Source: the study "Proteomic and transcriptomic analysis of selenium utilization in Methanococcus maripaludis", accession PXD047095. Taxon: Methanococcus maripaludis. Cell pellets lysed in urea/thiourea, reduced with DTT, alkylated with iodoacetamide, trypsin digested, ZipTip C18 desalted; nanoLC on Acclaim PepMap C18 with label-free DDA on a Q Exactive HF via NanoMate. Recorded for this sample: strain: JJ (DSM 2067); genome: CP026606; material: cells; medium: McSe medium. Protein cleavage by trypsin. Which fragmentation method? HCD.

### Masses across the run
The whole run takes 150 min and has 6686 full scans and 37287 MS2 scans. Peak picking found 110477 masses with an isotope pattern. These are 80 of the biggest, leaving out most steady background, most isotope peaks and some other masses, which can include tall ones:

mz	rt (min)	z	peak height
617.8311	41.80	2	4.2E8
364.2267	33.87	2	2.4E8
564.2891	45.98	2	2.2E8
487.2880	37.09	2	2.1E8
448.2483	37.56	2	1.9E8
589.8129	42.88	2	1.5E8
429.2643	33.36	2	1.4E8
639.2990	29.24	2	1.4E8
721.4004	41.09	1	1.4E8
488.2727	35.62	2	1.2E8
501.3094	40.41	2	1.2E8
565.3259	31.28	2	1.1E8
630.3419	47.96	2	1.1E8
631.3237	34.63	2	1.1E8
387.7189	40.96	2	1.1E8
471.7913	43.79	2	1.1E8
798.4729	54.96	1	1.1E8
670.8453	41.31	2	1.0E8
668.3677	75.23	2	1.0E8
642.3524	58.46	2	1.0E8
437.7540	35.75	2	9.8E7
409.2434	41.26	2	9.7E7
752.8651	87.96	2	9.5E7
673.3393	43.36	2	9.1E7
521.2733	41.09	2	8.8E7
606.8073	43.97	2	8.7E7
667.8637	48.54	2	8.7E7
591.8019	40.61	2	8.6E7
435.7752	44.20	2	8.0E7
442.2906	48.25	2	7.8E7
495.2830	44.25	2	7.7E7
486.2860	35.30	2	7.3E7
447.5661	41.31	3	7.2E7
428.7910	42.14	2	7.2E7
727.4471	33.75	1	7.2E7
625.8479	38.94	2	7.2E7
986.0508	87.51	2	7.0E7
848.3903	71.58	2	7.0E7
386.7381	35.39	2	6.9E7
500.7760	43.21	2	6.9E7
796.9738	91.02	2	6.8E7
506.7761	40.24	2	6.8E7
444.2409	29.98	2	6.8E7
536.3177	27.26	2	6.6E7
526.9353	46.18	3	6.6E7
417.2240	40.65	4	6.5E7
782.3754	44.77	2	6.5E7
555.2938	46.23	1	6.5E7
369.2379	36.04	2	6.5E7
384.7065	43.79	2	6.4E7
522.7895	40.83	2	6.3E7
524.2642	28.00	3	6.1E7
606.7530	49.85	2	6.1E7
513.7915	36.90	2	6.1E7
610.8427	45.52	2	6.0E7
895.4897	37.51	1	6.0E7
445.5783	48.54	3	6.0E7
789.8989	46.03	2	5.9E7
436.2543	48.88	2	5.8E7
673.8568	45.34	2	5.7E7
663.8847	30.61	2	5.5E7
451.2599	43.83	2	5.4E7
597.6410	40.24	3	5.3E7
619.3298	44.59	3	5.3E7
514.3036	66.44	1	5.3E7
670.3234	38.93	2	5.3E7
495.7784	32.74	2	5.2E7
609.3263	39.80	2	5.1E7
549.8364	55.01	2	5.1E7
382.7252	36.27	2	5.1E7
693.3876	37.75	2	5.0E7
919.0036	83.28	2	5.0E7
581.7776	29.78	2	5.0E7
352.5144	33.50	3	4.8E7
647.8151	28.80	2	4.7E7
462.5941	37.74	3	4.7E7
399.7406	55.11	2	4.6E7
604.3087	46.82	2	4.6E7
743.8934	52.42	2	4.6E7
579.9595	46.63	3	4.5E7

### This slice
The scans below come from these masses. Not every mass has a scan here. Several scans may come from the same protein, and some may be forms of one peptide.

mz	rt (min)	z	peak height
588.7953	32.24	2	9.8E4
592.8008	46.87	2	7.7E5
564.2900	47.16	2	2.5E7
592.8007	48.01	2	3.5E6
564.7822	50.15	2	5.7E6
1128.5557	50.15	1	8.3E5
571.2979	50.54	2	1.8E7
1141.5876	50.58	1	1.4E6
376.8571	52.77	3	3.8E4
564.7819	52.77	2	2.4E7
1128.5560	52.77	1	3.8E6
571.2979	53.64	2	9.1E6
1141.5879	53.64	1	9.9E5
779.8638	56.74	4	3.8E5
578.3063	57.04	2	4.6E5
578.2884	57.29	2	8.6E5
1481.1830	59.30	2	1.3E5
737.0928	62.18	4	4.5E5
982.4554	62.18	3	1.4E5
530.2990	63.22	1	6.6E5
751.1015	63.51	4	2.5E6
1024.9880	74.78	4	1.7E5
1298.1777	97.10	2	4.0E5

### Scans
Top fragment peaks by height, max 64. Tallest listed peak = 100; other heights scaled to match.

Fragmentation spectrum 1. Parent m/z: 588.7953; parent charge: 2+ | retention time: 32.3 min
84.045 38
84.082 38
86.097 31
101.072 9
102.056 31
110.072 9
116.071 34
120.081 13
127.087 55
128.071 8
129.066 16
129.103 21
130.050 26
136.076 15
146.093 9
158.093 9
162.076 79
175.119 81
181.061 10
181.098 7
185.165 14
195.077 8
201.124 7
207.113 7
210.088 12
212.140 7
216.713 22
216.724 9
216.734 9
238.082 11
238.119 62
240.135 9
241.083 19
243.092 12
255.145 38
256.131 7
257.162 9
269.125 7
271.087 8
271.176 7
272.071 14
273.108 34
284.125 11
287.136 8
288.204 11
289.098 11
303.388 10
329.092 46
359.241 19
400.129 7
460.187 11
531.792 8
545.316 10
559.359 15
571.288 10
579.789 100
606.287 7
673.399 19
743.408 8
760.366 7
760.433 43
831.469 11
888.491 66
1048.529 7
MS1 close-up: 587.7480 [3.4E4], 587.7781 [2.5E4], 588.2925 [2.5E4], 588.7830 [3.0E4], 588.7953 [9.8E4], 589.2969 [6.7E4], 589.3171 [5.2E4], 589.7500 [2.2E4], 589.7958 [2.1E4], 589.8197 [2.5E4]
Ions assigned: 175.119 = y1+ +R | 288.204 = y2+ +I | 359.241 = y3+ +A | 559.359 = y5+ +SL | 673.399 = y6+ +N | 760.433 = y7+ +S | 831.469 = y8+ +A | 888.491 = y9+ +G | 1048.529 = y10+ +C[Carbamidomethyl] | 289.098 = b2+ +QC[Carbamidomethyl] | 158.093 = y1-NH3+ | 271.176 = y2-NH3+ | 743.408 = y7-NH3+ | 271.087 = b2-H2O+ | 272.071 = b2-NH3+ | 329.092 = b3-NH3+ | 400.129 = b4-NH3+ | 101.072 = a1+ | 579.789 = prec-H2O++ | 84.045 = immonium Q-NH3 | 86.097 = immonium L/I
Potential peptides:
- QC[Carbamidomethyl]GASNSLAIR | almost certain, 99%

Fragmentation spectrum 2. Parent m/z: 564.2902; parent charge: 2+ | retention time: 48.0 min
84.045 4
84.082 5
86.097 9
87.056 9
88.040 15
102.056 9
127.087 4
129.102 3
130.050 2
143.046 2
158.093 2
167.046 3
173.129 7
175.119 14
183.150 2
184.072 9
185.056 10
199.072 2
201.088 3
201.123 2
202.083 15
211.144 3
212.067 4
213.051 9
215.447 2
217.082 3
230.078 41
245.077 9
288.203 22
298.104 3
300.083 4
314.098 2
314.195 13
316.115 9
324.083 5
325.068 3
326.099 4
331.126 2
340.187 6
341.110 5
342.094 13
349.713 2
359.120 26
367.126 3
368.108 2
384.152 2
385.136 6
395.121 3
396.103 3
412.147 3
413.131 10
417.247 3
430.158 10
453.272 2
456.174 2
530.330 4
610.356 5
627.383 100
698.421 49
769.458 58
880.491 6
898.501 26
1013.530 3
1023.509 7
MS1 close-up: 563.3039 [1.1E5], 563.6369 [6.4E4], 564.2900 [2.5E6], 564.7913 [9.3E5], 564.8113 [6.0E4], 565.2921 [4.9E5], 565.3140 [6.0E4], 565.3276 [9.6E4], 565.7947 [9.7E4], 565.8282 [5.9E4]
Ions assigned: 175.119 = y1+ +R | 288.203 = y2+ +L | 417.247 = y3+ +E | 530.330 = y4+ +L | 627.383 = y5+ +P | 314.195 = y5++ | 698.421 = y6+ +A | 349.713 = y6++ | 769.458 = y7+ +A | 898.501 = y8+ +E | 1013.530 = y9+ +D | 230.078 = b2+ +ND | 359.120 = b3+ +E | 430.158 = b4+ +A | 158.093 = y1-NH3+ | 610.356 = y5-NH3+ | 880.491 = y8-H2O+ | 212.067 = b2-H2O+ | 213.051 = b2-NH3+ | 341.110 = b3-H2O+ | 342.094 = b3-NH3+ | 412.147 = b4-H2O+ | 413.131 = b4-NH3+ | 87.056 = a1+ | 202.083 = a2+ | 331.126 = a3+ | 183.150 = internal-PL-CO | 201.088 = internal-EA | 211.144 = internal-PL | 217.082 = internal-DE-CO | 245.077 = internal-DE | 298.104 = internal-DEA-H2O | 316.115 = internal-DEA | 340.187 = internal-PLE | 453.272 = internal-PLEL | 84.045 = immonium E-H2O | 86.097 = immonium L/I | 88.040 = immonium D | 102.056 = immonium E
Potential peptides:
- NDEAAPLELR | almost certain, 99%

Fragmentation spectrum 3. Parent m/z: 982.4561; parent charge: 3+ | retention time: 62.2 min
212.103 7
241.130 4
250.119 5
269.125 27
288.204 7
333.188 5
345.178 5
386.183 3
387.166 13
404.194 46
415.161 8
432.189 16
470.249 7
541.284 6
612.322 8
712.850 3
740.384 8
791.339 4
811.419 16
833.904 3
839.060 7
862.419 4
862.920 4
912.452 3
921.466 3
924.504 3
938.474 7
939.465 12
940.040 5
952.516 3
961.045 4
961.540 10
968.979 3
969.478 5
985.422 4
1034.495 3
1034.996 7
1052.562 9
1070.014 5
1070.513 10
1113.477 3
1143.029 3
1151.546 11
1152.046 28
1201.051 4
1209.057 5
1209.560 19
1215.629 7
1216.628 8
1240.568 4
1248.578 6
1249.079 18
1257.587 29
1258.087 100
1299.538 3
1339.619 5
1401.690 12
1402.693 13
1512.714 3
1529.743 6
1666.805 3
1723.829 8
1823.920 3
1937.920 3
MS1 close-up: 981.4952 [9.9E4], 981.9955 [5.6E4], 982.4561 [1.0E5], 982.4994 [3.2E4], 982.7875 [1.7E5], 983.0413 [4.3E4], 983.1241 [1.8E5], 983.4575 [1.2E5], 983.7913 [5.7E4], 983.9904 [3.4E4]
Ions assigned: 333.188 = y3+ +SAR | 470.249 = y4+ +H | 541.284 = y5+ +A | 612.322 = y6+ +A | 740.384 = y7+ +Q | 811.419 = y8+ +A | 924.504 = y9+ +I | 1052.562 = y11+ +AG | 1215.629 = y12+ +Y | 1401.690 = y14+ +GE | 1529.743 = y15+ +Q | 1666.805 = y16+ +H | 833.904 = y16++ | 1723.829 = y17+ +G | 862.419 = y17++ | 968.979 = y19++ +NV | 1034.495 = y20++ +M | 1070.014 = y21++ +A | 1151.546 = y22++ +Y | 1209.057 = y23++ +N[Deamidated] | 1257.587 = y24++ +P | 269.125 = b3+ +GPN | 432.189 = b4+ +Y | 1512.714 = y15-NH3+ | 1143.029 = y22-NH3++ | 1248.578 = y24-H2O++ | 1249.079 = y24-NH3++ | 415.161 = b4-NH3+ | 241.130 = a3+ | 404.194 = a4+ | 212.103 = internal-PN | 862.920 = y17++ isotope | 969.478 = y19++ isotope | 1070.513 = y21++ isotope | 1152.046 = y22++ isotope | 1216.628 = y12+ isotope | 1402.693 = y14+ isotope
Potential peptides:
- GPNYPN[Deamidated]YAMNVGHQGEYAGIAQAAHSAR | highly likely, 85%
- GPNYPNYAMN[Deamidated]VGHQGEYAGIAQAAHSAR | less likely, 10%

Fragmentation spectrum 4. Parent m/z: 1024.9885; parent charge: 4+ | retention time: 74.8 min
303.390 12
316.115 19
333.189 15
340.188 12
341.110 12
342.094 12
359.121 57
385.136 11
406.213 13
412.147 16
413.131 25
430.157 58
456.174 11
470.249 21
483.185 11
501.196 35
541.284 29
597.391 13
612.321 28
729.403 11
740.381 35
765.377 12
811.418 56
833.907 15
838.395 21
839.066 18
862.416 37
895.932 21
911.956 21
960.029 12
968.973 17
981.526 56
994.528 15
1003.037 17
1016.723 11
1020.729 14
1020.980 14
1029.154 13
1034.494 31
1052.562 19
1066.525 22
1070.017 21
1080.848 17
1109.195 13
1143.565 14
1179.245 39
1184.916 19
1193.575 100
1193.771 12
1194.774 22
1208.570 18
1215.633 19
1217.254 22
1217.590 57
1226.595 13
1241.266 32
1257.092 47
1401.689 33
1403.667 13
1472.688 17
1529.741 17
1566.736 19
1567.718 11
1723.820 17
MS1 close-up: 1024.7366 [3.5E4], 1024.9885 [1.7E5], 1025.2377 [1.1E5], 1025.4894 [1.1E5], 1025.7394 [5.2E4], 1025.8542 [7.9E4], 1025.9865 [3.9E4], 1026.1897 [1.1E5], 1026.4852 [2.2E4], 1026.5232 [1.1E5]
Against scan 3, this peptide measures about 1151.58 Da heavier. Shared peaks include that scan's y14+, y15+, y16++, y17+, y17++, y19++, y20++ and y21++.
Ions assigned: 333.189 = y3+ +SAR | 470.249 = y4+ +H | 541.284 = y5+ +A | 612.321 = y6+ +A | 740.381 = y7+ +Q | 811.418 = y8+ +A | 406.213 = y8++ | 981.526 = y10+ +GI | 1052.562 = y11+ +A | 1215.633 = y12+ +Y | 1401.689 = y14+ +GE | 1529.741 = y15+ +Q | 765.377 = y15++ | 833.907 = y16++ +H | 1723.820 = y17+ +G | 862.416 = y17++ | 911.956 = y18++ +V | 968.973 = y19++ +N | 1034.494 = y20++ +M | 1070.017 = y21++ +A | 1208.570 = y23++ +NY | 1257.092 = y24++ +P | 838.395 = y24+++ | 1472.688 = y28++ | 359.121 = b3+ +NDE | 430.157 = b4+ +A | 501.196 = b5+ +A | 341.110 = b3-H2O+ | 342.094 = b3-NH3+ | 412.147 = b4-H2O+ | 413.131 = b4-NH3+ | 483.185 = b5-H2O+ | 1193.575 = b11-NH3+ | 1020.729 = prec-NH3++++ | 316.115 = internal-DEA | 1020.980 = prec-NH3++++ isotope
Potential peptides:
- NDEAAP[Oxidation]LE[Methyl]LR[Methyl]GPNYPNYAMNVGHQGEYAGIAQAAHSAR | about even, 60%
- NDEAAPLE[Methyl]LR[Methyl]GP[Oxidation]NYPNYAMNVGHQGEYAGIAQAAHSAR | less likely, 20%

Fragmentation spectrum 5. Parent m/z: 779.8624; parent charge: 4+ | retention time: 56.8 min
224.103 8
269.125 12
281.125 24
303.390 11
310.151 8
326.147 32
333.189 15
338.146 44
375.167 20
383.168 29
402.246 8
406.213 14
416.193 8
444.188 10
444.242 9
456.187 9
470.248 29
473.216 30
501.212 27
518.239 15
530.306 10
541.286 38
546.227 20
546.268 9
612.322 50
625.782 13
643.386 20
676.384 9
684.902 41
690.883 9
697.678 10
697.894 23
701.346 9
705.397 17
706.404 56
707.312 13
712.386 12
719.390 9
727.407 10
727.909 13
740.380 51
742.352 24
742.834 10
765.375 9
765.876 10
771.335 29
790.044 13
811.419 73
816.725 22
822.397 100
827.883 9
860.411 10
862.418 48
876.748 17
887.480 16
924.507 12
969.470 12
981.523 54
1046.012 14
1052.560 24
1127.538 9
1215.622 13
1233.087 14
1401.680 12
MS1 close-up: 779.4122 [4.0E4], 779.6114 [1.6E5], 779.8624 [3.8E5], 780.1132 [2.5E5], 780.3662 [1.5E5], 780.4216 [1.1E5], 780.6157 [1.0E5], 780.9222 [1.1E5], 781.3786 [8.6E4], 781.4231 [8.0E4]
Compared with scan 3, the neutral mass is about 171.07 Da heavier. Recurring here: scan 3's y6+, y7+, y8+, y9+, y11+, y12+, y14+ and y17++.
Ions assigned: 333.189 = y3+ +SAR | 470.248 = y4+ +H | 541.286 = y5+ +A | 612.322 = y6+ +A | 740.380 = y7+ +Q | 811.419 = y8+ +A | 406.213 = y8++ | 924.507 = y9+ +I | 981.523 = y10+ +G | 1052.560 = y11+ +A | 1215.622 = y12+ +Y | 1401.680 = y14+ +GE | 701.346 = y14++ | 765.375 = y15++ +Q | 862.418 = y17++ +GH | 473.216 = b8-NH3++ | 269.125 = internal-GPN | 375.167 = internal-PNY | 765.876 = y15++ isotope
Potential peptides:
- RGPNYPNYAM[Oxidation]NVGHQGEYAGIAQAAHSAR | highly likely, 90%

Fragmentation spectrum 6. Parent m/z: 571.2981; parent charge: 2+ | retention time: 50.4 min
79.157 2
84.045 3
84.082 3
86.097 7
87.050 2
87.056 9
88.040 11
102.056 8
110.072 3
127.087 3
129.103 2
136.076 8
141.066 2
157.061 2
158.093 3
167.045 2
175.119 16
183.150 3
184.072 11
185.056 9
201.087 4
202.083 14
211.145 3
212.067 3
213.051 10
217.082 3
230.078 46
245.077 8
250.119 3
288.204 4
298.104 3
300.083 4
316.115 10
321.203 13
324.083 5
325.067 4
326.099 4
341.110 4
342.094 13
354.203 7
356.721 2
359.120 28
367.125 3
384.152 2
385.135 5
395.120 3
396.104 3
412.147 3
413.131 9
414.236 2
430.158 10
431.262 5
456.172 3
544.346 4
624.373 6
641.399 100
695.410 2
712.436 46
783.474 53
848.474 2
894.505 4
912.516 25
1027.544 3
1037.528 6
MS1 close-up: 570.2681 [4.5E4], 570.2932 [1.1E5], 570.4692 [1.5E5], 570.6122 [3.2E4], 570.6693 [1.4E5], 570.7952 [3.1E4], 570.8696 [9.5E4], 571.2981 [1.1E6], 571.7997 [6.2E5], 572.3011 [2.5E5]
Compared with scan 2, the neutral mass is about 14.02 Da heavier. Shared peaks include scan 2's b2+, b3+, b4+, y1+ and y2+. Shifted by that mass, divided by the ion's charge: scan 2's y3+ to 431.262, y4+ to 544.346, y5+ to 641.399, y5++ to 321.203, y6+ to 712.436.
Ions assigned: 175.119 = y1+ +R | 288.204 = y2+ +L | 431.262 = y3+ +E[Methyl] | 544.346 = y4+ +L | 641.399 = y5+ +P | 321.203 = y5++ | 712.436 = y6+ +A | 356.721 = y6++ | 783.474 = y7+ +A | 912.516 = y8+ +E | 1027.544 = y9+ +D | 230.078 = b2+ +ND | 359.120 = b3+ +E | 430.158 = b4+ +A | 158.093 = y1-NH3+ | 414.236 = y3-NH3+ | 624.373 = y5-NH3+ | 695.410 = y6-NH3+ | 894.505 = y8-H2O+ | 212.067 = b2-H2O+ | 213.051 = b2-NH3+ | 341.110 = b3-H2O+ | 342.094 = b3-NH3+ | 412.147 = b4-H2O+ | 413.131 = b4-NH3+ | 87.056 = a1+ | 202.083 = a2+ | 183.150 = internal-PL-CO | 201.087 = internal-EA | 211.145 = internal-PL | 217.082 = internal-DE-CO | 245.077 = internal-DE | 298.104 = internal-DEA-H2O | 316.115 = internal-DEA | 354.203 = internal-PLE[Methyl] | 84.045 = immonium E-H2O | 86.097 = immonium L/I | 88.040 = immonium D | 102.056 = immonium E
Potential peptides:
- NDEAAPLE[Methyl]LR | highly likely, 90%

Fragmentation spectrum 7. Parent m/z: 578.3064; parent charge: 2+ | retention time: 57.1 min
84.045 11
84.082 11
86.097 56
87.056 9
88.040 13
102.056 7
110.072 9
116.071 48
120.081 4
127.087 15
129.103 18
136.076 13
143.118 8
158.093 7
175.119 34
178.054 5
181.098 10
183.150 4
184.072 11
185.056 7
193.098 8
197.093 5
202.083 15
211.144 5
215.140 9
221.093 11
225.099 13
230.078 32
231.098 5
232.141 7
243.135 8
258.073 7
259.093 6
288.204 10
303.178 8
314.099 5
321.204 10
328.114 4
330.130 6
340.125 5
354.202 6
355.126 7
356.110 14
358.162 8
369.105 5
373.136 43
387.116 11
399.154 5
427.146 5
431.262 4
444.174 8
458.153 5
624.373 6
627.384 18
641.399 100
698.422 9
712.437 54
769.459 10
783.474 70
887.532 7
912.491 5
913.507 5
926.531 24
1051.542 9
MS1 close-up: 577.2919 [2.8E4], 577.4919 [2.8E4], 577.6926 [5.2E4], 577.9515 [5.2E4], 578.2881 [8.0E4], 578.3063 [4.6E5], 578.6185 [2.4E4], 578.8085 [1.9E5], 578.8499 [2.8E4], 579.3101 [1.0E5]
Against scan 6, this peptide measures about 14.02 Da heavier. Recurring here: scan 6's b2+, y1+, y2+, y3+, y5+, y5++, y6+ and y7+. Shifted by that mass: scan 6's b3+ to 373.136, b4+ to 444.174, y8+ to 926.531.
Ions assigned: 175.119 = y1+ +R | 288.204 = y2+ +L | 431.262 = y3+ +E[Methyl] | 641.399 = y5+ +PL | 321.204 = y5++ | 712.437 = y6+ +A | 783.474 = y7+ +A | 926.531 = y8+ +E[Methyl] | 230.078 = b2+ +ND | 373.136 = b3+ +E[Methyl] | 444.174 = b4+ +A | 158.093 = y1-NH3+ | 624.373 = y5-NH3+ | 355.126 = b3-H2O+ | 356.110 = b3-NH3+ | 427.146 = b4-NH3+ | 87.056 = a1+ | 202.083 = a2+ | 183.150 = internal-PL-CO | 211.144 = internal-PL | 231.098 = internal-DE[Methyl]-CO | 259.093 = internal-DE[Methyl] | 330.130 = internal-DE[Methyl]A | 354.202 = internal-PLE[Methyl] | 86.097 = immonium L/I | 88.040 = immonium D
Potential peptides:
- NDE[Methyl]AAPLE[Methyl]LR | highly likely, 90%

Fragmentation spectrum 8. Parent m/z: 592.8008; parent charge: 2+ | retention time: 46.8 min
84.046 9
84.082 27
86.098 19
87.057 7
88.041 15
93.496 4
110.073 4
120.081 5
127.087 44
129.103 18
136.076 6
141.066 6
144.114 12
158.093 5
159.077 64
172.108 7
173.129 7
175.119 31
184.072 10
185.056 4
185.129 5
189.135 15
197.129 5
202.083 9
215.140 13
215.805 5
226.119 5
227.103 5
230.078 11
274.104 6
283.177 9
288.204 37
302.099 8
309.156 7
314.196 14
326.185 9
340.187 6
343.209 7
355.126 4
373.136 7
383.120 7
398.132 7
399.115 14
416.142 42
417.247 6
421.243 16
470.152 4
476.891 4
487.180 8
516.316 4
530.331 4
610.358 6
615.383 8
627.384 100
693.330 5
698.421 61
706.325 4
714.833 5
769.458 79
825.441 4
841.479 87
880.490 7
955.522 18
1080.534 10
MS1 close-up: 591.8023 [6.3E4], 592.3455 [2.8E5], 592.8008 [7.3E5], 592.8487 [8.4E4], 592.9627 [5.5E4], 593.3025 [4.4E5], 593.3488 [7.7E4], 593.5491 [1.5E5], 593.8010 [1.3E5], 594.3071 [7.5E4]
Compared with scan 2, this peptide measures about 57.02 Da heavier. Recurring here: scan 2's y1+, y2+, y3+, y4+, y5+, y5++, y6+ and y7+. Shifted by that mass: that scan's b3+ to 416.142, b4+ to 487.180, y8+ to 955.522.
Ions assigned: 175.119 = y1+ +R | 288.204 = y2+ +L | 417.247 = y3+ +E | 530.331 = y4+ +L | 627.384 = y5+ +P | 314.196 = y5++ | 698.421 = y6+ +A | 769.458 = y7+ +A | 955.522 = y8+ +E[Carbamidomethyl] | 230.078 = b2+ +ND | 416.142 = b3+ +E[Carbamidomethyl] | 487.180 = b4+ +A | 158.093 = y1-NH3+ | 610.358 = y5-NH3+ | 398.132 = b3-H2O+ | 399.115 = b3-NH3+ | 470.152 = b4-NH3+ | 87.057 = a1+ | 202.083 = a2+ | 274.104 = internal-DE[Carbamidomethyl]-CO | 302.099 = internal-DE[Carbamidomethyl] | 340.187 = internal-PLE | 355.126 = internal-DE[Carbamidomethyl]A-H2O | 373.136 = internal-DE[Carbamidomethyl]A | 84.046 = immonium E-H2O | 86.098 = immonium L/I | 88.041 = immonium D
Potential peptides:
- NDE[Carbamidomethyl]AAPLELR | highly likely, 90%

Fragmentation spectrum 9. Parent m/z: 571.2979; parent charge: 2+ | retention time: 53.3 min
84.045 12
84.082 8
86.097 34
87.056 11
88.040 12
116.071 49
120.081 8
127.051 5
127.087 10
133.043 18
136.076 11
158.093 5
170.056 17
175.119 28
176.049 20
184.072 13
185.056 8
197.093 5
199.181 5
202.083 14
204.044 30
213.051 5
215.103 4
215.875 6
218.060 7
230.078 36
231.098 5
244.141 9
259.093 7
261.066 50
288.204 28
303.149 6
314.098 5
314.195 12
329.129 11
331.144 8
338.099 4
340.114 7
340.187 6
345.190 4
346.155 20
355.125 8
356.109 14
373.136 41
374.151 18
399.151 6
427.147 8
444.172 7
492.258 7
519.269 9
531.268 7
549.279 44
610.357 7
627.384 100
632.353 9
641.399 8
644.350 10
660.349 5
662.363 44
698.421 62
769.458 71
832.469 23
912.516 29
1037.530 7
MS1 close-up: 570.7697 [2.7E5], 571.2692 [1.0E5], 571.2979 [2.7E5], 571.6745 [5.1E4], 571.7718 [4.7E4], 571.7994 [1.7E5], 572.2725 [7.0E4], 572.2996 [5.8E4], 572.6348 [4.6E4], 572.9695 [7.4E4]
The same precursor as scan 6, but 3 min later. A modification may sit on another residue here, which would move the fragments between the two sites. Shared peaks include that scan's b2+, y1+, y2+ and y8+.
Ions assigned: 175.119 = y1+ +R | 288.204 = y2+ +L | 627.384 = y5+ +PLE | 314.195 = y5++ | 698.421 = y6+ +A | 769.458 = y7+ +A | 912.516 = y8+ +E[Methyl] | 230.078 = b2+ +ND | 373.136 = b3+ +E[Methyl] | 444.172 = b4+ +A | 158.093 = y1-NH3+ | 610.357 = y5-NH3+ | 213.051 = b2-NH3+ | 355.125 = b3-H2O+ | 356.109 = b3-NH3+ | 427.147 = b4-NH3+ | 87.056 = a1+ | 202.083 = a2+ | 197.093 = internal-E[Methyl]A-H2O | 215.103 = internal-E[Methyl]A | 231.098 = internal-DE[Methyl]-CO | 259.093 = internal-DE[Methyl] | 340.187 = internal-PLE | 84.045 = immonium E-H2O | 86.097 = immonium L/I | 88.040 = immonium D
Potential peptides:
- NDE[Methyl]AAPLELR | highly likely, 90%

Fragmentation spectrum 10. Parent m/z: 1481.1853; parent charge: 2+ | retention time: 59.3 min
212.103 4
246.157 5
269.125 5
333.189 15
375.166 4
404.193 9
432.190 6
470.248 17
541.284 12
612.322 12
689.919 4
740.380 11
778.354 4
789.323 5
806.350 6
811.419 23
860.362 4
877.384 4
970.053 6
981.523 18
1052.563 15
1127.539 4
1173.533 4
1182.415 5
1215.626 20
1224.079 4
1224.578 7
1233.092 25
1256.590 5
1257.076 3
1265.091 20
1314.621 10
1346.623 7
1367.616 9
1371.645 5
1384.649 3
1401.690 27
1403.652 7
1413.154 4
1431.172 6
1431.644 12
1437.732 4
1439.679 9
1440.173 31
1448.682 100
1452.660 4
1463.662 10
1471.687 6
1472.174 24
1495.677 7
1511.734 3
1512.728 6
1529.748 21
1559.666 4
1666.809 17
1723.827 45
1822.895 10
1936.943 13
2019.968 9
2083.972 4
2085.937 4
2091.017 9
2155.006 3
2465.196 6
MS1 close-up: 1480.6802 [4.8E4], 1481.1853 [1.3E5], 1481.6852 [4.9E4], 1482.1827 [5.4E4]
Ions assigned: 246.157 = y2+ +AR | 333.189 = y3+ +S | 470.248 = y4+ +H | 541.284 = y5+ +A | 612.322 = y6+ +A | 740.380 = y7+ +Q | 811.419 = y8+ +A | 981.523 = y10+ +GI | 1052.563 = y11+ +A | 1215.626 = y12+ +Y | 1401.690 = y14+ +GE | 1529.748 = y15+ +Q | 1666.809 = y16+ +H | 1723.827 = y17+ +G | 1822.895 = y18+ +V | 1936.943 = y19+ +N | 2083.972 = y20+ +M[Oxidation] | 2155.006 = y21+ +A | 1265.091 = y24++ +PNY | 1346.623 = y25++ +Y | 1403.652 = y26++ +N | 269.125 = b3+ +GPN | 432.190 = b4+ +Y | 806.350 = b7+ +PNY | 877.384 = b8+ +A | 1559.666 = b14+ | 1511.734 = y15-H2O+ | 1512.728 = y15-NH3+ | 2019.968 = y20-CH4SO+ | 2091.017 = y21-CH4SO+ | 1233.092 = y24-CH4SO++ | 1314.621 = y25-CH4SO++ | 1371.645 = y26-CH4SO++ | 789.323 = b7-NH3+ | 860.362 = b8-NH3+ | 1173.533 = b11-CH4SO+ | 1367.616 = b13-CH4SO+ | 1495.677 = b14-CH4SO+ | 2085.937 = b20-CH4SO+ | 404.193 = a4+ | 778.354 = a7+ | 1448.682 = prec-CH4SO++ | 1471.687 = prec-H2O++ | 1472.174 = prec-NH3++ | 212.103 = internal-PN | 375.166 = internal-PNY
Potential peptides:
- GPNYPNYAM[Oxidation]NVGHQGEYAGIAQAAHSAR with an M+1 precursor | almost certain, 99%

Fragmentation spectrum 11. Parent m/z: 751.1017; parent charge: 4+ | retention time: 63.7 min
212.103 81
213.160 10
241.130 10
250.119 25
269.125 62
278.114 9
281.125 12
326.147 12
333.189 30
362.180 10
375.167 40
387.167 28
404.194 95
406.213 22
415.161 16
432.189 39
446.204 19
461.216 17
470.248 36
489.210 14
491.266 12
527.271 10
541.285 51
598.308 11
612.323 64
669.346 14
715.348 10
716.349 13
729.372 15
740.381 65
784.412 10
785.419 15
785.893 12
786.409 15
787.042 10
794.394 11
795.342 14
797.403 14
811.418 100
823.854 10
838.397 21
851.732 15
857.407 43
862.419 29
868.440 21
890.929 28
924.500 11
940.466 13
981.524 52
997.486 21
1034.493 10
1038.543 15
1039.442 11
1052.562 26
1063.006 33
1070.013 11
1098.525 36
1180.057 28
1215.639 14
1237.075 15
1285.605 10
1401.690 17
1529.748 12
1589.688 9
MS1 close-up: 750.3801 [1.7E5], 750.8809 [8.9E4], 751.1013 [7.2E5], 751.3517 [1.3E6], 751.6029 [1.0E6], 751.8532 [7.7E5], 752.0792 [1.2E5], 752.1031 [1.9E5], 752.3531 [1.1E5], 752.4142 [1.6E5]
Compared with scan 3, this peptide measures about 56.03 Da heavier. Shared peaks include that scan's y5+, y6+, y7+, y8+, y9+, y11+, y14+ and y15+. Moved by the same mass, divided by the ion's charge: that scan's y23++ to 1237.075, y24++ to 1285.605.
Ions assigned: 333.189 = y3+ +SAR | 470.248 = y4+ +H | 541.285 = y5+ +A | 612.323 = y6+ +A | 740.381 = y7+ +Q | 811.418 = y8+ +A | 406.213 = y8++ | 924.500 = y9+ +I | 981.524 = y10+ +G | 491.266 = y10++ | 1052.562 = y11+ +A | 1401.690 = y14+ +GEY | 1529.748 = y15+ +Q | 862.419 = y16++ +H[Carbamidomethyl] | 890.929 = y17++ +G | 940.466 = y18++ +V | 997.486 = y19++ +N | 1063.006 = y20++ +M | 1098.525 = y21++ +A | 1180.057 = y22++ +Y | 787.042 = y22+++ | 1237.075 = y23++ +N | 1285.605 = y24++ +P | 857.407 = y24+++ | 269.125 = b3+ +GPN | 432.189 = b4+ +Y | 1039.442 = b19++ | 362.180 = y7-NH3++ | 794.394 = y8-NH3+ | 415.161 = b4-NH3+ | 241.130 = a3+ | 404.194 = a4+ | 212.103 = internal-PN | 250.119 = internal-NY-CO | 278.114 = internal-NY | 375.167 = internal-PNY | 446.204 = internal-PNYA | 489.210 = internal-NYPN
Potential peptides:
- GPNYPNYAMNVGH[Carbamidomethyl]QGEYAGIAQAAHSAR | more likely than not, 70%

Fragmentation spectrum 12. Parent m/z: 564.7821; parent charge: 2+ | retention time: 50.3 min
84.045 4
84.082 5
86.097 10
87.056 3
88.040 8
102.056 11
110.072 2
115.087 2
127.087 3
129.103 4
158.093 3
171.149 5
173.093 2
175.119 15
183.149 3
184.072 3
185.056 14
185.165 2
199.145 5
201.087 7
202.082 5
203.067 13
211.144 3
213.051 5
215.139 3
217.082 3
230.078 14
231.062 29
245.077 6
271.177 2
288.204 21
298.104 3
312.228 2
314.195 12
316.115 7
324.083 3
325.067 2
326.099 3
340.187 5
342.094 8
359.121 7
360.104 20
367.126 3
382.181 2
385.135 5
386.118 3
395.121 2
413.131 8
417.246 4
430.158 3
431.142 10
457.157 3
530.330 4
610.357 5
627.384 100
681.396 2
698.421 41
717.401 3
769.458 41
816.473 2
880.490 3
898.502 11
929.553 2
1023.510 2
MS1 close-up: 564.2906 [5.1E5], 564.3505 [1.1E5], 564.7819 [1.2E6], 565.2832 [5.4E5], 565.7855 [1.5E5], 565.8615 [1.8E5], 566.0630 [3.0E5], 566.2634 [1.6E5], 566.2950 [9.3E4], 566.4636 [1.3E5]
Against scan 2, this peptide measures about 0.98 Da heavier. Recurring here: that scan's y2+, y3+, y4+, y5+, y5++, y6+, y7+ and y8+. Moved by the same mass: that scan's b2+ to 231.062, b3+ to 360.104, b4+ to 431.142.
Ions assigned: 175.119 = y1+ +R | 288.204 = y2+ +L | 417.246 = y3+ +E | 530.330 = y4+ +L | 627.384 = y5+ +P | 314.195 = y5++ | 698.421 = y6+ +A | 769.458 = y7+ +A | 898.502 = y8+ +E | 231.062 = b2+ +N[Deamidated]D | 360.104 = b3+ +E | 431.142 = b4+ +A | 158.093 = y1-NH3+ | 271.177 = y2-NH3+ | 610.357 = y5-NH3+ | 681.396 = y6-NH3+ | 880.490 = y8-H2O+ | 213.051 = b2-H2O+ | 342.094 = b3-H2O+ | 413.131 = b4-H2O+ | 88.040 = a1+ | 203.067 = a2+ | 173.093 = internal-EA-CO | 183.149 = internal-PL-CO | 201.087 = internal-EA | 211.144 = internal-PL | 217.082 = internal-DE-CO | 245.077 = internal-DE | 298.104 = internal-DEA-H2O | 316.115 = internal-DEA | 340.187 = internal-PLE | 84.045 = immonium E-H2O | 86.097 = immonium L/I | 102.056 = immonium E
Potential peptides:
- N[Deamidated]DEAAPLELR | almost certain, 99%

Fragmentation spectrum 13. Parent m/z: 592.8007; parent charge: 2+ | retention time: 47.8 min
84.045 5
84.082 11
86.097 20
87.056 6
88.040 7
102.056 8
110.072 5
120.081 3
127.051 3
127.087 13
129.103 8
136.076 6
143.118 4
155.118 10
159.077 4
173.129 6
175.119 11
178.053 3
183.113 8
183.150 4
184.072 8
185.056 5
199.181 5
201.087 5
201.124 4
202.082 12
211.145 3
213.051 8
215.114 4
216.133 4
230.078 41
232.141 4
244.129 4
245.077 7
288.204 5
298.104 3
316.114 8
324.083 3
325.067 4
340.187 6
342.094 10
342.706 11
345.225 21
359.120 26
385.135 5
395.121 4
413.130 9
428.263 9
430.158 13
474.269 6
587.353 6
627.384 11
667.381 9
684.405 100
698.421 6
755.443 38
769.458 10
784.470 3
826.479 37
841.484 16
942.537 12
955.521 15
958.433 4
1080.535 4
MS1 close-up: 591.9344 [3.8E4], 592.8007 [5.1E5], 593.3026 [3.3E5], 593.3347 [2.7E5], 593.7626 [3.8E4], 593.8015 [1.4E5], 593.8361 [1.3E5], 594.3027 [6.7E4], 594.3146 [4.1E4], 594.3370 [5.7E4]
Same precursor as scan 8. A modification may sit on another residue here, which would move the fragments between the two sites. The peaks in common include scan 8's b2+, y1+, y2+ and y8+.
Ions assigned: 175.119 = y1+ +R | 288.204 = y2+ +L | 474.269 = y3+ +E[Carbamidomethyl] | 587.353 = y4+ +L | 684.405 = y5+ +P | 342.706 = y5++ | 755.443 = y6+ +A | 826.479 = y7+ +A | 955.521 = y8+ +E | 230.078 = b2+ +ND | 359.120 = b3+ +E | 430.158 = b4+ +A | 667.381 = y5-NH3+ | 213.051 = b2-NH3+ | 342.094 = b3-NH3+ | 413.130 = b4-NH3+ | 87.056 = a1+ | 202.082 = a2+ | 183.150 = internal-PL-CO | 201.087 = internal-EA | 211.145 = internal-PL | 245.077 = internal-DE | 298.104 = internal-DEA-H2O | 316.114 = internal-DEA | 84.045 = immonium E-H2O | 86.097 = immonium L/I | 88.040 = immonium D | 102.056 = immonium E
Potential peptides:
- NDEAAPLE[Carbamidomethyl]LR | about even, 60%

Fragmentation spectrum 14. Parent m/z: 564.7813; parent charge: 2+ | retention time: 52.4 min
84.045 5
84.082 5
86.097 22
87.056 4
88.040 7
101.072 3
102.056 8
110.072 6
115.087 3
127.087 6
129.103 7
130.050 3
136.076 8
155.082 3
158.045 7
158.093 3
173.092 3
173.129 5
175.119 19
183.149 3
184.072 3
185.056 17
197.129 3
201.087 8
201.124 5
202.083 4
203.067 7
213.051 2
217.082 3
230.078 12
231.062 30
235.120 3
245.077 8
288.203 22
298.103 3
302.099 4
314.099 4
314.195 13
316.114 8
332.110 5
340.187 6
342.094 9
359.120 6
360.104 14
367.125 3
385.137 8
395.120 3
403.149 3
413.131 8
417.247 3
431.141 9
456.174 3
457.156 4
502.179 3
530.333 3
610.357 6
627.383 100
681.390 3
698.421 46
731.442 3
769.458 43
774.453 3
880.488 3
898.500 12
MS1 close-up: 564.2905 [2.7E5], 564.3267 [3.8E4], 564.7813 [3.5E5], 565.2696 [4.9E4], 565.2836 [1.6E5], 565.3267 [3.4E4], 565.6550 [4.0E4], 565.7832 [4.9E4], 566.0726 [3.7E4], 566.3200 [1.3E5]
Same precursor as scan 12, but 2 min later. Recurring here: that scan's y2+, y3+, y4+, y5+, y5++, y6+, y7+ and y8+.
Ions assigned: 175.119 = y1+ +R | 288.203 = y2+ +L | 417.247 = y3+ +E | 530.333 = y4+ +L | 627.383 = y5+ +P | 314.195 = y5++ | 698.421 = y6+ +A | 769.458 = y7+ +A | 898.500 = y8+ +E | 231.062 = b2+ +N[Deamidated]D | 360.104 = b3+ +E | 431.141 = b4+ +A | 502.179 = b5+ +A | 158.093 = y1-NH3+ | 610.357 = y5-NH3+ | 681.390 = y6-NH3+ | 880.488 = y8-H2O+ | 213.051 = b2-H2O+ | 342.094 = b3-H2O+ | 413.131 = b4-H2O+ | 88.040 = a1+ | 203.067 = a2+ | 332.110 = a3+ | 403.149 = a4+ | 173.092 = internal-EA-CO | 201.087 = internal-EA | 217.082 = internal-DE-CO | 245.077 = internal-DE | 298.103 = internal-DEA-H2O | 316.114 = internal-DEA | 340.187 = internal-PLE | 84.045 = immonium E-H2O | 86.097 = immonium L/I | 102.056 = immonium E
Potential peptides:
- N[Deamidated]DEAAPLELR | almost certain, 98%

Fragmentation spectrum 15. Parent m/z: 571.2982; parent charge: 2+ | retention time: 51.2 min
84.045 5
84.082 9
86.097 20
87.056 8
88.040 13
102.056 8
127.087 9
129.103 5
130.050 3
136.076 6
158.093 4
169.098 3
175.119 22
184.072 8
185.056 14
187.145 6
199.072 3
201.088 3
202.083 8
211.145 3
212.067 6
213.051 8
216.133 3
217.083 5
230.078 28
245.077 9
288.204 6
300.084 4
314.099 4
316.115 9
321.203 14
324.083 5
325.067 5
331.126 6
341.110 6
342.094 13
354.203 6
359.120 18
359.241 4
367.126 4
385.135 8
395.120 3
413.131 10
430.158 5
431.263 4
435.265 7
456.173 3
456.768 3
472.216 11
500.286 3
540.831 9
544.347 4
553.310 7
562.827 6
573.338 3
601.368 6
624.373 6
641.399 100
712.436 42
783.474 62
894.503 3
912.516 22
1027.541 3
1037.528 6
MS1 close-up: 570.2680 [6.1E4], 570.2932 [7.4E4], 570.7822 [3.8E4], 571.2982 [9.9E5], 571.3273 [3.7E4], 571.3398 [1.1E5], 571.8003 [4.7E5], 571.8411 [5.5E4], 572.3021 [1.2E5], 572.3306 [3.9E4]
Same precursor as scan 6. Shared peaks include that scan's y3+, y4+, y5+, y5++, y6+, y7+, y8+ and y9+.
Ions assigned: 175.119 = y1+ +R | 288.204 = y2+ +L | 431.263 = y3+ +E[Methyl] | 544.347 = y4+ +L | 641.399 = y5+ +P | 321.203 = y5++ | 712.436 = y6+ +A | 783.474 = y7+ +A | 912.516 = y8+ +E | 1027.541 = y9+ +D | 230.078 = b2+ +ND | 359.120 = b3+ +E | 430.158 = b4+ +A | 158.093 = y1-NH3+ | 624.373 = y5-NH3+ | 894.503 = y8-H2O+ | 212.067 = b2-H2O+ | 213.051 = b2-NH3+ | 341.110 = b3-H2O+ | 342.094 = b3-NH3+ | 413.131 = b4-NH3+ | 87.056 = a1+ | 202.083 = a2+ | 331.126 = a3+ | 169.098 = internal-AP | 201.088 = internal-EA | 211.145 = internal-PL | 217.083 = internal-DE-CO | 245.077 = internal-DE | 316.115 = internal-DEA | 354.203 = internal-PLE[Methyl] | 84.045 = immonium E-H2O | 86.097 = immonium L/I | 88.040 = immonium D | 102.056 = immonium E
Potential peptides:
- NDEAAPLE[Methyl]LR | highly likely, 90%

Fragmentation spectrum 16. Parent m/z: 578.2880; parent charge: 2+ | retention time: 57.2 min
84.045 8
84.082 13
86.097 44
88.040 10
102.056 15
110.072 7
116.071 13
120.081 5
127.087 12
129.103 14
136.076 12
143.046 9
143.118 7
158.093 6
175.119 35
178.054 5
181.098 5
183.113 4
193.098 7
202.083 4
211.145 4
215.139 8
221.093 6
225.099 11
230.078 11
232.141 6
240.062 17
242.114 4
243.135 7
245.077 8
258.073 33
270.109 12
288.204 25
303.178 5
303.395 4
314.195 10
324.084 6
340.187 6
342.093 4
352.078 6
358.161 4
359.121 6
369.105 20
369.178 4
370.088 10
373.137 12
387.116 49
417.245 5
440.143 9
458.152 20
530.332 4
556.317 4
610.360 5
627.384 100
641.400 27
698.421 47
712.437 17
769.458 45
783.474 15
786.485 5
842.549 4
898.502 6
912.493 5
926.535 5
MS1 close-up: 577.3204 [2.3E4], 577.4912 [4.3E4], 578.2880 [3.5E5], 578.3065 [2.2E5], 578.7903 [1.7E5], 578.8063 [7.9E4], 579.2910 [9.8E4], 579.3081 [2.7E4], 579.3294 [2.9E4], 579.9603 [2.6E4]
Against scan 2, this peptide measures about 28.00 Da heavier. Recurring here: that scan's y2+, y3+, y4+, y5+, y5++, y6+, y7+ and y8+. Shifted by that mass: that scan's b2+ to 258.073, b3+ to 387.116, b4+ to 458.152.
Ions assigned: 175.119 = y1+ +R | 288.204 = y2+ +L | 417.245 = y3+ +E | 530.332 = y4+ +L | 627.384 = y5+ +P | 314.195 = y5++ | 698.421 = y6+ +A | 769.458 = y7+ +A | 898.502 = y8+ +E | 143.046 = b1+ +[Formyl]-N | 258.073 = b2+ +D | 387.116 = b3+ +E | 458.152 = b4+ +A | 158.093 = y1-NH3+ | 610.360 = y5-NH3+ | 240.062 = b2-H2O+ | 369.105 = b3-H2O+ | 370.088 = b3-NH3+ | 440.143 = b4-H2O+ | 230.078 = a2+ | 359.121 = a3+ | 211.145 = internal-PL | 215.139 = internal-LE-CO | 243.135 = internal-LE | 245.077 = internal-DE | 340.187 = internal-PLE | 369.178 = internal-EAAP | 84.045 = immonium E-H2O | 86.097 = immonium L/I | 88.040 = immonium D | 102.056 = immonium E
Potential peptides:
- [Formyl]-NDEAAPLELR | more likely than not, 80%

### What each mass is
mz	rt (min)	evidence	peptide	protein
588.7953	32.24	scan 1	QC[Carbamidomethyl]GASNSLAIR	mcrA
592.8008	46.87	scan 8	NDE[Carbamidomethyl]AAPLELR	mcrA
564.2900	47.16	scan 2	NDEAAPLELR	mcrA
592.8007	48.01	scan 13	NDEAAPLE[Carbamidomethyl]LR (uncertain)	mcrA, if the peptide is right
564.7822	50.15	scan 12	N[Deamidated]DEAAPLELR	mcrA
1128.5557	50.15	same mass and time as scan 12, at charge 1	N[Deamidated]DEAAPLELR	mcrA
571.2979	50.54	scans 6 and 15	NDEAAPLE[Methyl]LR	mcrA
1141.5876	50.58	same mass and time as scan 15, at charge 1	NDEAAPLE[Methyl]LR	mcrA
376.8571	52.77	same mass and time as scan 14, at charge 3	N[Deamidated]DEAAPLELR	mcrA
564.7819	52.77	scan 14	N[Deamidated]DEAAPLELR	mcrA
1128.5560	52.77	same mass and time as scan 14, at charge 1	N[Deamidated]DEAAPLELR	mcrA
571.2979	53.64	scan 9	NDE[Methyl]AAPLELR	mcrA
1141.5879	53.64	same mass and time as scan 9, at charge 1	NDE[Methyl]AAPLELR	mcrA
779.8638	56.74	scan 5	RGPNYPNYAM[Oxidation]NVGHQGEYAGIAQAAHSAR	mcrA
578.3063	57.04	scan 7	NDE[Methyl]AAPLE[Methyl]LR	mcrA
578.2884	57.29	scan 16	[Formyl]-NDEAAPLELR (uncertain)	mcrA, if the peptide is right
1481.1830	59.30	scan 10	GPNYPNYAM[Oxidation]NVGHQGEYAGIAQAAHSAR with an M+1 precursor	mcrA
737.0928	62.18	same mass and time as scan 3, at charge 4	GPNYPN[Deamidated]YAMNVGHQGEYAGIAQAAHSAR (site uncertain)	mcrA
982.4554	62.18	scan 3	GPNYPN[Deamidated]YAMNVGHQGEYAGIAQAAHSAR (site uncertain)	mcrA
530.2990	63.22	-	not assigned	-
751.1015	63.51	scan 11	GPNYPNYAMNVGH[Carbamidomethyl]QGEYAGIAQAAHSAR (uncertain)	mcrA, if the peptide is right
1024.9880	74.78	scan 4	NDEAAP[Oxidation]LE[Methyl]LR[Methyl]GPNYPNYAMNVGHQGEYAGIAQAAHSAR (site uncertain)	mcrA
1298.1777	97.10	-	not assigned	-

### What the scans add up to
- Scans 1, 2, 3, 4, 5, 6, 7, 8, 9, 10, 12, 14 and 15: 5 peptides of Methyl-coenzyme M reductase subunit alpha (mcrA, A0A7J9PKB0). These scans cover residues 454-502 of its 553 residues. Scans 11, 13 and 16 may belong here too.